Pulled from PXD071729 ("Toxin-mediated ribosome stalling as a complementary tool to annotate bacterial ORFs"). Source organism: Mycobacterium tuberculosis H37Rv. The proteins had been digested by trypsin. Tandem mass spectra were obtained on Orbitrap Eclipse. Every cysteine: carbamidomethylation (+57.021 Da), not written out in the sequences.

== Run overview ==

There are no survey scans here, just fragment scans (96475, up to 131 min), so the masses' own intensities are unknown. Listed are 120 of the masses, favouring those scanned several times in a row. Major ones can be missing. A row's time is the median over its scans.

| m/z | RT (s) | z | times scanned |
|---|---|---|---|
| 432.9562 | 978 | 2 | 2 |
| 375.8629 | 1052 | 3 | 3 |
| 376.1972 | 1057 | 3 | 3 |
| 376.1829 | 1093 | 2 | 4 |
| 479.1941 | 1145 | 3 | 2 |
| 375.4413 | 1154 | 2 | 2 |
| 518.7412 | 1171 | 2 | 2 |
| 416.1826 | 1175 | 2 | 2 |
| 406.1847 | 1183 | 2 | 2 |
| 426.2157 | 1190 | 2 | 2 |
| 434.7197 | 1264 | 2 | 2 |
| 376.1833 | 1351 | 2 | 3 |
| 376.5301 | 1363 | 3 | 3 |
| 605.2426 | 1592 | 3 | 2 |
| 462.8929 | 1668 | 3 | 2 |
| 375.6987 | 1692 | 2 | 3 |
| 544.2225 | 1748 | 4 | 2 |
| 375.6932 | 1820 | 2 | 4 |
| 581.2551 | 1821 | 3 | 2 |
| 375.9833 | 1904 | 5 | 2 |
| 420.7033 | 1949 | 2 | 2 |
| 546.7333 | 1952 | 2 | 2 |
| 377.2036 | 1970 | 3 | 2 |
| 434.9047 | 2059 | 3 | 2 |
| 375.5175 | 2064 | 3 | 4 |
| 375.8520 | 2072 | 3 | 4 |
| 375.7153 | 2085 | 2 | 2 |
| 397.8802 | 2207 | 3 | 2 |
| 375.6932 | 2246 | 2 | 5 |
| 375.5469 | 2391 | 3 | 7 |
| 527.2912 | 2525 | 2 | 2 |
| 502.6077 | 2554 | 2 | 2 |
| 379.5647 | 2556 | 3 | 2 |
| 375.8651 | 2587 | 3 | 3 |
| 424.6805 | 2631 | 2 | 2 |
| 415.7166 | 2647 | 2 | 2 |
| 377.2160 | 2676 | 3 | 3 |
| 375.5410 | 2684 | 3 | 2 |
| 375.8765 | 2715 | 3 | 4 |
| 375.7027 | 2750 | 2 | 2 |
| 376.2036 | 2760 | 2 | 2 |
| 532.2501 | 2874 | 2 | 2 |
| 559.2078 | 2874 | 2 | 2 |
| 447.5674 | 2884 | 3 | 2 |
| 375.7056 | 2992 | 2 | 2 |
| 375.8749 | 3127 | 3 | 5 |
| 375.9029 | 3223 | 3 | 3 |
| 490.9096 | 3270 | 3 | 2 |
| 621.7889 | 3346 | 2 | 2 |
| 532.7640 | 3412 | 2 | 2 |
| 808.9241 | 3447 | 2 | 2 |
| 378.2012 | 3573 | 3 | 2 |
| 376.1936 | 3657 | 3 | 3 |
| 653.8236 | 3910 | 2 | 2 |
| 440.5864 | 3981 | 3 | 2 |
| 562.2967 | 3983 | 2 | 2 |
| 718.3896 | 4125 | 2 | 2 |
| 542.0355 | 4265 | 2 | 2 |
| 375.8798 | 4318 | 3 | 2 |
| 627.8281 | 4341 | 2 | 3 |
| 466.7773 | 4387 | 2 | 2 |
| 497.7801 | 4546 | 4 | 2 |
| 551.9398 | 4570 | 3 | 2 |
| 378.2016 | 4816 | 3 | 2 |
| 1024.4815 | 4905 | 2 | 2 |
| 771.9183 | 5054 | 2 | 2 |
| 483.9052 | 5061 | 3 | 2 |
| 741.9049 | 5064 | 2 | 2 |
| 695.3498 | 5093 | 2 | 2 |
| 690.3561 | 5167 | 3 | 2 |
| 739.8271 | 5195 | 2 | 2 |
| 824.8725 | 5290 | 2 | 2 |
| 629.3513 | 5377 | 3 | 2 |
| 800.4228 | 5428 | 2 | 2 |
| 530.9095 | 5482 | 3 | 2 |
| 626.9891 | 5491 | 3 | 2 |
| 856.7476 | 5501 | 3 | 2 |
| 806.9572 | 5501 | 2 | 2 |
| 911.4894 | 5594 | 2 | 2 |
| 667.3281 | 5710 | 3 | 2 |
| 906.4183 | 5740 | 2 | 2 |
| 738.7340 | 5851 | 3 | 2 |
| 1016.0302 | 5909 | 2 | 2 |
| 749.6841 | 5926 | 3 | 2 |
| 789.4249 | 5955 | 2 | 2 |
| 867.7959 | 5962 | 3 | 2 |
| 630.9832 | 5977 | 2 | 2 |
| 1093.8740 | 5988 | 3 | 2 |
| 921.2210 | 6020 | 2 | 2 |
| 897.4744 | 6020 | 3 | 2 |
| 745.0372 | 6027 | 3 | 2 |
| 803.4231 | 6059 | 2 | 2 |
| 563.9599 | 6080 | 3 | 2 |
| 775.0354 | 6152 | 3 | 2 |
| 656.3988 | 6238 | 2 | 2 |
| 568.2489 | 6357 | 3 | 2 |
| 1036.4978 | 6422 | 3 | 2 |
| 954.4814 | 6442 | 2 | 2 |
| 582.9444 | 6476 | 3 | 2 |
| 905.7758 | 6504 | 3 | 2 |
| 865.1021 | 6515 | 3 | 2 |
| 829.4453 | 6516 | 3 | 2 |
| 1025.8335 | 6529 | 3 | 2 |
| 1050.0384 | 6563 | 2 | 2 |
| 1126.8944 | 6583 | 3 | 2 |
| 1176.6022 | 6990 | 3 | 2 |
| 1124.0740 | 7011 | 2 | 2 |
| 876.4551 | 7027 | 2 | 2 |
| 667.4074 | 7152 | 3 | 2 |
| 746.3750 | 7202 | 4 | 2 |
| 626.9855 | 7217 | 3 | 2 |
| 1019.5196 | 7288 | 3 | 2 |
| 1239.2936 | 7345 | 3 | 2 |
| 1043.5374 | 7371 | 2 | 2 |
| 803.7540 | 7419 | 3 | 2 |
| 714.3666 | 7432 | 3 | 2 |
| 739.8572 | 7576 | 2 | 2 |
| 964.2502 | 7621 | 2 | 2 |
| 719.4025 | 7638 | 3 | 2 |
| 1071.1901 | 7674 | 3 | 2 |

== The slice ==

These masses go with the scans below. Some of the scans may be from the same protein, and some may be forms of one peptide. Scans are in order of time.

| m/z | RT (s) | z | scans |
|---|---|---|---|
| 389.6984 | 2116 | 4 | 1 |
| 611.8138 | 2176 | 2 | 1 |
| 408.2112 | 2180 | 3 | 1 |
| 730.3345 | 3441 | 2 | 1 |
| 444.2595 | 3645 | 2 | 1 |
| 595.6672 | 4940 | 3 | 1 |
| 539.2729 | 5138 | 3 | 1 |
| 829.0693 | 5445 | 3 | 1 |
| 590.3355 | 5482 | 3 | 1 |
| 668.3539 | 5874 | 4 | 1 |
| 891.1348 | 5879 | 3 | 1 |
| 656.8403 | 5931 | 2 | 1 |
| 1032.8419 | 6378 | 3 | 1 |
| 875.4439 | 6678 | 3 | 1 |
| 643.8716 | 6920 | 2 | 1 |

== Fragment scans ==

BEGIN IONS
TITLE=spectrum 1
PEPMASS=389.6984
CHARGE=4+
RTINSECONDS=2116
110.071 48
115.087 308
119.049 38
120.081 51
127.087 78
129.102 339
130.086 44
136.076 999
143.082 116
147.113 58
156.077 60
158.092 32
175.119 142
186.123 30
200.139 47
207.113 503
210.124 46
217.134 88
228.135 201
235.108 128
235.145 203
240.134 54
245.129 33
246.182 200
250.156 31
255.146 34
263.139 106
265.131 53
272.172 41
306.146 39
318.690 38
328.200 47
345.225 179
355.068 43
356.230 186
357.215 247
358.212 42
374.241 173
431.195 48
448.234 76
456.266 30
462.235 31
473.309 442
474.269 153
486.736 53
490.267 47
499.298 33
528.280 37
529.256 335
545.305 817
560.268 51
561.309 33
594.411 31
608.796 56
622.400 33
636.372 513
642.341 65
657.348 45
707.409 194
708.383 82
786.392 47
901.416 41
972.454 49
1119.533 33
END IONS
Labelled peaks:
120.08 imm F
127.09 a(2)
158.09 y(1)-NH3
175.12 y(1)
210.12 b(5)-H2O^2
255.15 y(2)-NH3
265.13 y(4)^2
272.17 y(2)
486.74 y(8)^2
529.26 y(4)
560.27 y(9)^2
608.80 y(10)^2
657.35 y(5)
786.39 y(6)
901.42 y(7)
972.45 y(8)
1119.53 y(9)
Top candidate: GPGKPFADEKPCPR 90%
Protein: Uncharacterized protein Rv0738 (Rv0738, P9WKS3)
Likely co-fragmented peptide: AAYVQVK (2+, m/z 389.73): b(2) 143.08, y(1) 147.11, y(2) 246.18, b(3) 306.15, y(3) 374.24, y(4) 473.31, y(5) 636.37, y(6) 707.41

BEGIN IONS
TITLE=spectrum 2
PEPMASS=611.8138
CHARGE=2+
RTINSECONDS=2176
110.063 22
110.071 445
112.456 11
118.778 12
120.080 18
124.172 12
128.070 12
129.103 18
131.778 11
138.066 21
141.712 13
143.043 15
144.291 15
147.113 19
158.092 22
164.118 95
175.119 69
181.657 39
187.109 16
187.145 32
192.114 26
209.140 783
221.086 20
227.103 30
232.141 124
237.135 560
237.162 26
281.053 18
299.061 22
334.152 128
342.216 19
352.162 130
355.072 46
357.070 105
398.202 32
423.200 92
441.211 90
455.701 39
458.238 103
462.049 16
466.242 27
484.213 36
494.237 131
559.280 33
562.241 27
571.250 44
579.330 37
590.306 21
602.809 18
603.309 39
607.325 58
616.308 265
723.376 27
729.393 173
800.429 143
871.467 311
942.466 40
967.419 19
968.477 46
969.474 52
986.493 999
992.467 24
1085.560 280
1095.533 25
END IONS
Labelled peaks:
110.07 imm H
158.09 y(1)-NH3
175.12 y(1)
209.14 a(2)
227.10 internal-PE
232.14 y(2)
237.14 b(2)
334.15 b(3)-H2O
352.16 b(3)
423.20 b(4)
441.21 y(4)-NH3
458.24 y(4)
466.24 a(5)
494.24 b(5)
559.28 y(5)
579.33 a(6)
602.81 parent-H2O^2
607.33 b(6)
616.31 y(6)
729.39 y(7)
800.43 y(8)
871.47 y(9)
968.48 y(10)-H2O
969.47 y(10)-NH3
986.49 y(10)
1085.56 y(11)
Top candidate: HVDAAIGTPEGR 99%
Protein: Probable epoxide hydrolase EphC (Epoxide hydratase) (ephC, O06576)

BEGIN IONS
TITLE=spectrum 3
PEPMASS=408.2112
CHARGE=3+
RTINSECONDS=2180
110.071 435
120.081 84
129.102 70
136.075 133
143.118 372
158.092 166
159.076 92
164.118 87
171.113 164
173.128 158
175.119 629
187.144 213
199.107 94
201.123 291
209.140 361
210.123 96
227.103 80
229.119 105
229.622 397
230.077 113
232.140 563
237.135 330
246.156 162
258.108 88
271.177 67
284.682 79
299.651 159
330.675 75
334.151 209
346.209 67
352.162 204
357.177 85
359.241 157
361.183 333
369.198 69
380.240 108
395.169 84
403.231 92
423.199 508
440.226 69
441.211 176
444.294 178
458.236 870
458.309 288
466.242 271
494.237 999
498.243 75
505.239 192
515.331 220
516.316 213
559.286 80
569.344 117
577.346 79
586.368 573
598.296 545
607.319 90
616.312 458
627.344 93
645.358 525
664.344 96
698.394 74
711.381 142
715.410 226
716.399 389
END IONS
Same neutral mass as scan 2, in a different charge state and at about the same time. Shared peaks include that scan's b(4), b(5), b(6), y(1), y(2), y(4), y(5) and y(6).
Labelled peaks:
110.07 imm H
143.12 internal-IG-CO
158.09 y(1)-NH3
159.08 internal-GT
171.11 internal-IG
175.12 y(1)
199.11 internal-TP
209.14 a(2)
227.10 internal-PE
229.62 y(4)^2
232.14 y(2)
237.14 b(2)
258.11 internal-DAA
299.65 y(6)-H2O^2
334.15 b(3)-H2O
352.16 b(3)
357.18 internal-VDAA
361.18 y(3)
423.20 b(4)
440.23 y(4)-H2O
441.21 y(4)-NH3
458.24 y(4)
466.24 a(5)
494.24 b(5)
559.29 y(5)
598.30 y(6)-H2O
607.32 b(6)
616.31 y(6)
664.34 b(7)
711.38 y(7)-H2O
Top candidate: HVDAAIGTPEGR 99%
Protein: Probable epoxide hydrolase EphC (Epoxide hydratase) (ephC, O06576)

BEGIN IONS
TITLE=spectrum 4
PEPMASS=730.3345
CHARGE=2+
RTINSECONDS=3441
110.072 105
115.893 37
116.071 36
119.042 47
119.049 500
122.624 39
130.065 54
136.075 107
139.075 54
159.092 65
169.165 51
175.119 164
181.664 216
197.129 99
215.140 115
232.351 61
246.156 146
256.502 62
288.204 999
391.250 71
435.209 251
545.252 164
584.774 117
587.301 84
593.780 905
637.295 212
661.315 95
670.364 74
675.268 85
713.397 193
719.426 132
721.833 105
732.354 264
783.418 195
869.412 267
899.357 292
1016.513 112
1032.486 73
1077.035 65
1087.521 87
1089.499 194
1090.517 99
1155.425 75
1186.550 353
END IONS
Labelled peaks:
110.07 imm H
136.08 imm Y
159.09 imm W
175.12 y(1)
288.20 y(2)
435.21 y(7)^2
545.25 y(9)^2
584.77 y(10)-H2O^2
593.78 y(10)^2
637.30 y(11)^2
661.32 y(5)
732.35 y(6)
869.41 y(7)
1089.50 y(9)
1186.55 y(10)
Top candidate: WSPGYHAEEDLR 99%
Protein: Probable epoxide hydrolase EphC (Epoxide hydratase) (ephC, O06576)

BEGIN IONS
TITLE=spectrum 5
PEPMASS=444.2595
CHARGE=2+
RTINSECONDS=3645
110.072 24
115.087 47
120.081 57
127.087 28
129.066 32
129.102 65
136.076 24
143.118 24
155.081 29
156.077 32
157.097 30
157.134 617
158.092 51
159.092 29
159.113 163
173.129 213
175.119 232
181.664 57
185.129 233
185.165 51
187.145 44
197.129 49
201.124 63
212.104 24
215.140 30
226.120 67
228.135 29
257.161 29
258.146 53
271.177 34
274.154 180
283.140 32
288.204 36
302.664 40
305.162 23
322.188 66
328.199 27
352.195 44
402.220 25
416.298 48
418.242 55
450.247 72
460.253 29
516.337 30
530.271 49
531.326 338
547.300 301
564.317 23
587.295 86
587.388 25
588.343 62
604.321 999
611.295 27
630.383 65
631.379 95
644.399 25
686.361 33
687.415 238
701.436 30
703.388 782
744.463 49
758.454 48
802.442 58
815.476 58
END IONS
Labelled peaks:
120.08 imm F
127.09 internal-GP-CO
129.10 internal-VG-CO
155.08 internal-GP
157.10 internal-VG
157.13 a(2)
158.09 y(1)-NH3
175.12 y(1)
185.13 b(2)
226.12 internal-PQ
274.15 y(4)^2
283.14 internal-GPQ
302.66 y(5)^2
305.16 y(2)-NH3
322.19 y(2)
352.20 y(6)^2
450.25 y(3)
530.27 y(4)-NH3
547.30 y(4)
587.30 y(5)-NH3
604.32 y(5)
686.36 y(6)-NH3
703.39 y(6)
Top candidate: ALVGPQFR 99%
Protein: Uncharacterized protein Rv0738 (Rv0738, P9WKS3)
Likely co-fragmented peptide: AGGGLSGVLR (2+, m/z 443.76): b(2) 129.07, y(2) 288.20, y(5) 531.33, y(7) 701.44, y(8) 758.45, y(9) 815.48

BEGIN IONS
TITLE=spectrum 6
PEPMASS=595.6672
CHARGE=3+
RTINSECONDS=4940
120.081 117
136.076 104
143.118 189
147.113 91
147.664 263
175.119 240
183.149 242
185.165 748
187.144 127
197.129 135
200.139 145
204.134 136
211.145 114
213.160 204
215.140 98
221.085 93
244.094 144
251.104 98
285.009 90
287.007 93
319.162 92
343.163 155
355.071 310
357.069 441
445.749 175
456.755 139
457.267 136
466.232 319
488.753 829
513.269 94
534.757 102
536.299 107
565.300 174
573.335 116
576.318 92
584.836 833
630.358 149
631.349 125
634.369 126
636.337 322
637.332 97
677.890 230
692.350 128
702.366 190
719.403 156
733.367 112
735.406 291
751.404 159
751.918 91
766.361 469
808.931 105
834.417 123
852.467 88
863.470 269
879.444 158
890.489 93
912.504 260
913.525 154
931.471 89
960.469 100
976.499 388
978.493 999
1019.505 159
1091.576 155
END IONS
Labelled peaks:
120.08 imm F
143.12 a(2)
175.12 y(1)
576.32 y(11)-NH3^2
584.84 y(11)^2
634.37 y(12)^2
677.89 y(13)^2
719.40 y(14)-CH4SO^2
751.40 y(14)^2
Top candidate: AVIM(ox)SVPPSAAFRPLGR 90%
Protein: Probable epoxide hydrolase EphC (Epoxide hydratase) (ephC, O06576)
Likely co-fragmented peptide: VLDGAVAVFDGK (2+, m/z 595.82): y(1) 147.11, y(2) 204.13, b(2) 213.16, y(3) 319.16, y(4) 466.23, y(5) 565.30, y(6) 636.34, y(7) 735.41, y(9) 863.47, y(10) 978.49, y(11) 1091.58

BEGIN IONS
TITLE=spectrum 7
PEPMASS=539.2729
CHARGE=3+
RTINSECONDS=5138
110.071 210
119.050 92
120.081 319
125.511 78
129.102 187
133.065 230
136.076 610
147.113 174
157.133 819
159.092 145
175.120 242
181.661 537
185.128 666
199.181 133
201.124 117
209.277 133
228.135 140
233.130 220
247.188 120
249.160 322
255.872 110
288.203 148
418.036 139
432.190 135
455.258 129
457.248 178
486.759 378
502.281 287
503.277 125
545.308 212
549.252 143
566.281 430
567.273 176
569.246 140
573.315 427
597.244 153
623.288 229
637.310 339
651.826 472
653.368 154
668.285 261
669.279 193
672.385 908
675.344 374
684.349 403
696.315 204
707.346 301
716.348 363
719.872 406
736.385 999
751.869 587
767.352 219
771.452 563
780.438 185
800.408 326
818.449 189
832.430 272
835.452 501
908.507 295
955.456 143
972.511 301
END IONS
Labelled peaks:
110.07 imm H
120.08 imm F
157.13 a(2)
159.09 imm W
175.12 y(1)
185.13 b(2)
486.76 y(8)^2
502.28 y(4)-CH4SO
549.25 y(4)-NH3
566.28 y(4)
573.32 y(5)-CH4SO
637.31 y(5)
651.83 y(11)^2
672.39 y(6)-CH4SO
684.35 y(12)-CH4SO^2
707.35 y(12)-H2O^2
716.35 y(12)^2
719.87 y(13)-CH4SO^2
736.39 y(6)
751.87 y(13)^2
771.45 y(7)-CH4SO
835.45 y(7)
908.51 y(8)-CH4SO
972.51 y(8)
Top candidate: LAESGWHVVAPFM(ox)R 99%
Protein: Probable epoxide hydrolase EphC (Epoxide hydratase) (ephC, O06576)

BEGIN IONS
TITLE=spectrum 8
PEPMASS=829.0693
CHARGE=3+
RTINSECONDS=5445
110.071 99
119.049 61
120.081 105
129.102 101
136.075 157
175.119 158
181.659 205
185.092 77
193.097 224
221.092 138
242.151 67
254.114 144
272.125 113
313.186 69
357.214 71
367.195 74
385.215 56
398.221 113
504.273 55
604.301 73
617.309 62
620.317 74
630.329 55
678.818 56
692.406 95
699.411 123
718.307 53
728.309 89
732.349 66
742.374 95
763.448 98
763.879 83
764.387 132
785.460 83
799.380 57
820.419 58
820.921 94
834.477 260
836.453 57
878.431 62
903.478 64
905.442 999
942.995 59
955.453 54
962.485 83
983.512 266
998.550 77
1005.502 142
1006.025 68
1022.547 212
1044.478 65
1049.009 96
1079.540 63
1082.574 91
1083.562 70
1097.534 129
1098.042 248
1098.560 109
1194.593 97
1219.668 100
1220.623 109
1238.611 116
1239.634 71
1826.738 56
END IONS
Labelled peaks:
110.07 imm H
136.08 imm Y
175.12 y(1)
193.10 a(2)
221.09 b(2)
242.15 internal-GAL
254.11 internal-PSS-H2O
272.13 internal-PSS
742.37 y(6)
763.88 y(14)^2
764.39 y(14)^2 13C
905.44 y(17)^2
983.51 y(9)
1005.50 y(19)^2
1049.01 y(20)^2
1082.57 y(10)
1097.53 y(21)^2
1098.04 y(21)^2 13C
Top candidate: GYAPSSIPADGSYHVGALMHDALR 90%
Protein: Probable epoxide hydrolase EphC (Epoxide hydratase) (ephC, O06576)

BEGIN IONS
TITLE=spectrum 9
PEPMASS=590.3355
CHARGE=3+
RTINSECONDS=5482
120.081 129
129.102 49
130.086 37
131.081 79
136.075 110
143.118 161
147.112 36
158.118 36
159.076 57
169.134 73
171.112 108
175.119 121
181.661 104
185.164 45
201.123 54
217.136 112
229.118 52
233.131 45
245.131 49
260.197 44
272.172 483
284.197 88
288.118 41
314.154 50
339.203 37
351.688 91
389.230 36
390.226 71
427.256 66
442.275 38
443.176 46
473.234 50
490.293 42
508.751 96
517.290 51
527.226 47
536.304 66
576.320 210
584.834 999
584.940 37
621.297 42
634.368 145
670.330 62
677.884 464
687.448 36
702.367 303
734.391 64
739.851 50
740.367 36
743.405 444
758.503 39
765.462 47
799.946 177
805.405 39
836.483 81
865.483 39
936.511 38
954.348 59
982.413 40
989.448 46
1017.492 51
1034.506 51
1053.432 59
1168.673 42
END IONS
Compared with scan 6, this peptide measures about 16.00 Da lighter. The peaks in common include scan 6's y(1), y(11)^2, y(12)^2 and y(13)^2. Shifted by that mass, divided by the ion's charge: scan 6's y(14)^2 to 743.41.
Labelled peaks:
120.08 imm F
131.08 internal-SA-CO
143.12 a(2)
159.08 internal-SA
171.11 b(2)
175.12 y(1)
217.14 internal-IM-CO
245.13 internal-IM
284.20 b(3)
442.28 y(4)
536.30 y(10)^2
576.32 y(11)-NH3^2
584.83 y(11)^2
634.37 y(12)^2
677.88 y(13)^2
743.41 y(14)^2
799.95 y(15)^2
Top candidate: AVIMSVPPSAAFRPLGR 99%
Protein: Probable epoxide hydrolase EphC (Epoxide hydratase) (ephC, O06576)

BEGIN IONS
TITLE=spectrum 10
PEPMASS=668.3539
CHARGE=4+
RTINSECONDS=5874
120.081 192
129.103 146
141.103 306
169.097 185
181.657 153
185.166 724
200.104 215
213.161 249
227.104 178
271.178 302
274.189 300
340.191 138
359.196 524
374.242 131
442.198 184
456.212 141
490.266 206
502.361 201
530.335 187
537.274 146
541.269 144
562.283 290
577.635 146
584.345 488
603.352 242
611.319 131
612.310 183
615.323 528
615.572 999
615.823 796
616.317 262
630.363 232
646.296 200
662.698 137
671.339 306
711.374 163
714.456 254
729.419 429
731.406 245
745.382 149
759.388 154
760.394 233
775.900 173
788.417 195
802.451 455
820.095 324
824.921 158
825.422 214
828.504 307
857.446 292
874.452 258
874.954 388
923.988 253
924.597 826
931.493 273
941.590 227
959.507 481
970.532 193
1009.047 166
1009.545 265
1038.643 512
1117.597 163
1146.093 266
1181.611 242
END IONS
Labelled peaks:
120.08 imm F
129.10 y(1)-H2O
185.17 a(2)
213.16 b(2)
359.20 y(3)
442.20 internal-PAGSE
541.27 internal-PAGSEV
615.32 y(23)^4
615.57 y(23)^4 13C
615.82 y(23)^4 13C2
711.37 y(6)-H2O
760.39 y(13)^2
820.10 y(23)^3
824.92 y(14)^2
825.42 y(14)^2 13C
857.45 y(7)
874.45 y(15)^2
874.95 y(15)^2 13C
923.99 y(16)^2
959.51 y(17)^2
970.53 y(8)
1009.05 y(18)^2
1009.55 y(18)^2 13C
1117.60 y(9)
Top candidate: VLPAGSEVAVVEHAGHFLQLEQPDK 90%
Protein: Probable epoxide hydrolase EphC (Epoxide hydratase) (ephC, O06576)

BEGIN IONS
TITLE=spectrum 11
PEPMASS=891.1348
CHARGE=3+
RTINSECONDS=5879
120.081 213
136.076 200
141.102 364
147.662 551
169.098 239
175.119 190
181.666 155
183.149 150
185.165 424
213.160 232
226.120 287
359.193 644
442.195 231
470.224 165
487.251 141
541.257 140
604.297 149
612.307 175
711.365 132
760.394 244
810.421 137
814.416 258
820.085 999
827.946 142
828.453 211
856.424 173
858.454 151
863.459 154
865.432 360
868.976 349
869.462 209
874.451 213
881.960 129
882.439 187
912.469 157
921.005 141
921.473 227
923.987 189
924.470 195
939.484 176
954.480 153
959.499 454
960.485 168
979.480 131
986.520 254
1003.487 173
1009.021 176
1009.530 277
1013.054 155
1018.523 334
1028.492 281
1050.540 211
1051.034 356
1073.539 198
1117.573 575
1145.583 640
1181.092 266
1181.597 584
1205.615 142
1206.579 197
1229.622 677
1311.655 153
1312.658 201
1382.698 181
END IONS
Labelled peaks:
120.08 imm F
185.17 a(2)
213.16 b(2)
226.12 internal-PAG
359.19 y(3)
442.20 internal-PAGSE
470.22 y(4)-NH3
487.25 y(4)
711.37 y(6)-H2O
760.39 y(13)^2
820.09 y(23)^3
865.43 y(15)-H2O^2
874.45 y(15)^2
923.99 y(16)^2
959.50 y(17)^2
1009.02 y(18)^2
1009.53 y(18)^2 13C
1073.54 y(19)^2
1117.57 y(9)
1145.58 y(21)^2
1181.09 y(22)^2
1181.60 y(22)^2 13C
1229.62 y(23)^2
1311.66 y(11)
1312.66 y(11) 13C
1382.70 y(12)
Top candidate: VLPAGSEVAVVEHAGHFLQLEQPDK isolated at M+1 99%
Protein: Probable epoxide hydrolase EphC (Epoxide hydratase) (ephC, O06576)

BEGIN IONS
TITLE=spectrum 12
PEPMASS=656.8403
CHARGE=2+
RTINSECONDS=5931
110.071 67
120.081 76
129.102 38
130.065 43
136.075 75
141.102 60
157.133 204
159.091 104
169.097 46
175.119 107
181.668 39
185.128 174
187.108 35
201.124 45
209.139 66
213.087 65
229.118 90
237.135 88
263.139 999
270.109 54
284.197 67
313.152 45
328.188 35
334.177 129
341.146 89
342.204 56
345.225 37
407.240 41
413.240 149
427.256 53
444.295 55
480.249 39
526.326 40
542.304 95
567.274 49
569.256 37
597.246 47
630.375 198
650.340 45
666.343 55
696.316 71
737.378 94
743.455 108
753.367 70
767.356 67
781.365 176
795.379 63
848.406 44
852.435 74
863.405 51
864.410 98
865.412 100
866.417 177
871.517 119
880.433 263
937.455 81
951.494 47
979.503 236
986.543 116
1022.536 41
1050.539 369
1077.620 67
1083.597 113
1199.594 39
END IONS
Labelled peaks:
110.07 imm H
120.08 imm F
141.10 internal-AP-CO
157.13 a(2)
159.09 imm W
169.10 internal-AP
185.13 b(2)
209.14 internal-HV-CO
237.14 internal-HV
263.14 y(2)
334.18 y(3)
407.24 internal-HVVA
753.37 a(7)
781.37 b(7)
852.44 a(8)
880.43 b(8)
979.50 b(9)
1050.54 b(10)
1199.59 y(11)
Top candidate: LAESGWHVVAPF 99%
Protein: Probable epoxide hydrolase EphC (Epoxide hydratase) (ephC, O06576)

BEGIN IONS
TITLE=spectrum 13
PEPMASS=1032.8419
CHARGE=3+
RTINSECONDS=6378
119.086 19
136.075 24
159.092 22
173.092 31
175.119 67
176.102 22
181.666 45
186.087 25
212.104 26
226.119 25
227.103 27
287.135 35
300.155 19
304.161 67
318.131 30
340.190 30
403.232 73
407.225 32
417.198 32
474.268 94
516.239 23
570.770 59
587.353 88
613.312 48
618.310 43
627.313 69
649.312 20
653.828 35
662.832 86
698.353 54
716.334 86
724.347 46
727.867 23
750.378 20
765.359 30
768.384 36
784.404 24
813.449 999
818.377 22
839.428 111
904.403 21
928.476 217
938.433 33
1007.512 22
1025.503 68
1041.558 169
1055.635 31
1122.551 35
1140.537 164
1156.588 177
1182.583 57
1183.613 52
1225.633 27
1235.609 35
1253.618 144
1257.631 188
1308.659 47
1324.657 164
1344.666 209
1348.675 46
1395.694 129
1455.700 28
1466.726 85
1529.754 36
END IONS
Labelled peaks:
159.09 imm W
173.09 internal-AT
175.12 y(1)
186.09 internal-GQ
227.10 internal-PE
287.14 y(2)-NH3
300.16 internal-DLA
304.16 y(2)
318.13 b(3)
340.19 internal-PEL
403.23 y(3)
407.23 y(7)^2
417.20 b(4)
474.27 y(4)
570.77 b(10)^2
587.35 y(5)
618.31 b(11)-H2O^2
627.31 b(11)^2
653.83 b(12)-H2O^2
662.83 b(12)^2
698.35 b(13)^2
727.87 y(13)-H2O^2
750.38 b(7)-H2O
768.38 b(7)
813.45 y(7)
839.43 b(8)
928.48 y(8)
1025.50 b(9)
1041.56 y(9)
1140.54 b(10)
1156.59 y(10)
1235.61 b(11)-H2O
1253.62 b(11)
1257.63 y(11)
1324.66 b(12)
1344.67 y(12)
1395.69 b(13)
1455.70 y(13)-NH3
1466.73 b(14)
1529.75 y(14)
Top candidate: TTDVLTHAWDLAAATGQSTDLDPELAVER 99%
Protein: Uncharacterized protein Rv0738 (Rv0738, P9WKS3)

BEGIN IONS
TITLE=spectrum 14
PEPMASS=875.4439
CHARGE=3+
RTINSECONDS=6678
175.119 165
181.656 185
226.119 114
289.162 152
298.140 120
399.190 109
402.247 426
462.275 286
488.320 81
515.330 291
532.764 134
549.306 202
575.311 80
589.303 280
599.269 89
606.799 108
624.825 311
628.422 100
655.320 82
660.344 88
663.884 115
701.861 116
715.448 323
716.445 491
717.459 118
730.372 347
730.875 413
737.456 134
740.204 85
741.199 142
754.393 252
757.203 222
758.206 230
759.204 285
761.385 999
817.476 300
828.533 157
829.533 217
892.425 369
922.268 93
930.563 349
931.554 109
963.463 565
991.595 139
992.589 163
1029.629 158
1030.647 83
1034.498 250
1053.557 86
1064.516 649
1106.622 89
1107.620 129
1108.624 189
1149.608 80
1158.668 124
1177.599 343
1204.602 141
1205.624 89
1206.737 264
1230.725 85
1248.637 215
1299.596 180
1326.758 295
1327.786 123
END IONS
Labelled peaks:
462.28 y(4)
532.76 b(10)^2
549.31 y(5)
589.30 b(11)^2
624.83 b(12)^2
660.34 b(13)^2
701.86 b(14)-H2O^2
730.37 b(15)-H2O^2
730.88 b(15)-H2O^2 13C
761.39 y(7)
892.43 y(8)
963.46 y(9)
1034.50 y(10)
1064.52 b(10)
1149.61 a(11)
1177.60 b(11)
1204.60 y(12)
1205.62 y(24)^2
1248.64 b(12)
Top candidate: DVIIGHDWGAIAATGLAAMPDSPFAK 90%
Protein: Probable epoxide hydrolase EphC (Epoxide hydratase) (ephC, O06576)

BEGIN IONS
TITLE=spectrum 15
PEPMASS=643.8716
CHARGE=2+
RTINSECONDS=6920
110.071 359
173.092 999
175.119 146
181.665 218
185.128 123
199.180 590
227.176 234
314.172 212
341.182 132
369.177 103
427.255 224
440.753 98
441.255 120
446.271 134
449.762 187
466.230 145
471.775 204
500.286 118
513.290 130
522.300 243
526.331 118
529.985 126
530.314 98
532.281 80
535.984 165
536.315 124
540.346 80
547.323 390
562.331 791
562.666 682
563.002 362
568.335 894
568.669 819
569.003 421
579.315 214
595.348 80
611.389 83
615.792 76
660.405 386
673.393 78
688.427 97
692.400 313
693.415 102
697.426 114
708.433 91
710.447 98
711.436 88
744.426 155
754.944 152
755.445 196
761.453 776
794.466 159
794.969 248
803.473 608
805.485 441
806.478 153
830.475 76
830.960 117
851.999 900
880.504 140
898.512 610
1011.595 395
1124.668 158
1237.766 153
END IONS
Labelled peaks:
173.09 y(2)
185.13 b(2)
314.17 b(3)
427.26 b(4)
540.35 b(5)
710.45 b(7)
Top candidate: IAELIVAFIGSPG 90%
Protein: Probable epoxide hydrolase EphC (Epoxide hydratase) (ephC, O06576)
Likely co-fragmented peptide: ILPPDGVLLLHTITGLTR (3+, m/z 643.72): y(1) 175.12, b(2) 227.18, y(4) 446.27, y(5) 547.32, y(6) 660.41, b(7) 692.40, y(7) 761.45, b(8) 805.49, y(8) 898.51, y(9) 1011.60, y(11) 1237.77

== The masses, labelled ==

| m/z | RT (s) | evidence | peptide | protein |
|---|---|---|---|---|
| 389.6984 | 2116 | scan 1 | GPGKPFADEKPCPR | Rv0738 |
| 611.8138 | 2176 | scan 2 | HVDAAIGTPEGR | ephC |
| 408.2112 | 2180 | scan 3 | HVDAAIGTPEGR | ephC |
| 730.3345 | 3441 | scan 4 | WSPGYHAEEDLR | ephC |
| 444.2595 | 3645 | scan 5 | ALVGPQFR | Rv0738 |
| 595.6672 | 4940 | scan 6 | AVIM(ox)SVPPSAAFRPLGR | ephC |
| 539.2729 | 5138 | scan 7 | LAESGWHVVAPFM(ox)R | ephC |
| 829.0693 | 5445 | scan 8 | GYAPSSIPADGSYHVGALMHDALR | ephC |
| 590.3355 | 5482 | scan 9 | AVIMSVPPSAAFRPLGR | ephC |
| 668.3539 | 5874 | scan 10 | VLPAGSEVAVVEHAGHFLQLEQPDK | ephC |
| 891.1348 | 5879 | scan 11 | VLPAGSEVAVVEHAGHFLQLEQPDK isolated at M+1 | ephC |
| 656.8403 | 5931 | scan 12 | LAESGWHVVAPF | ephC |
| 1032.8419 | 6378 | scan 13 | TTDVLTHAWDLAAATGQSTDLDPELAVER | Rv0738 |
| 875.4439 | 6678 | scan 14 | DVIIGHDWGAIAATGLAAMPDSPFAK | ephC |
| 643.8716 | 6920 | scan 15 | IAELIVAFIGSPG | ephC |

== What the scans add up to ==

- Scans 1, 5 and 13: 3 peptides of Uncharacterized protein Rv0738 (Rv0738, P9WKS3). These scans cover residues 110-138 and 144-165 of its 182 residues.
- Scans 2, 3, 4, 6, 7, 8, 9, 10, 11, 12, 14 and 15: 9 peptides of Probable epoxide hydrolase EphC (Epoxide hydratase) (ephC, O06576). These scans cover residues 64-101, 112-154, 199-222 and 279-316 of its 316 residues.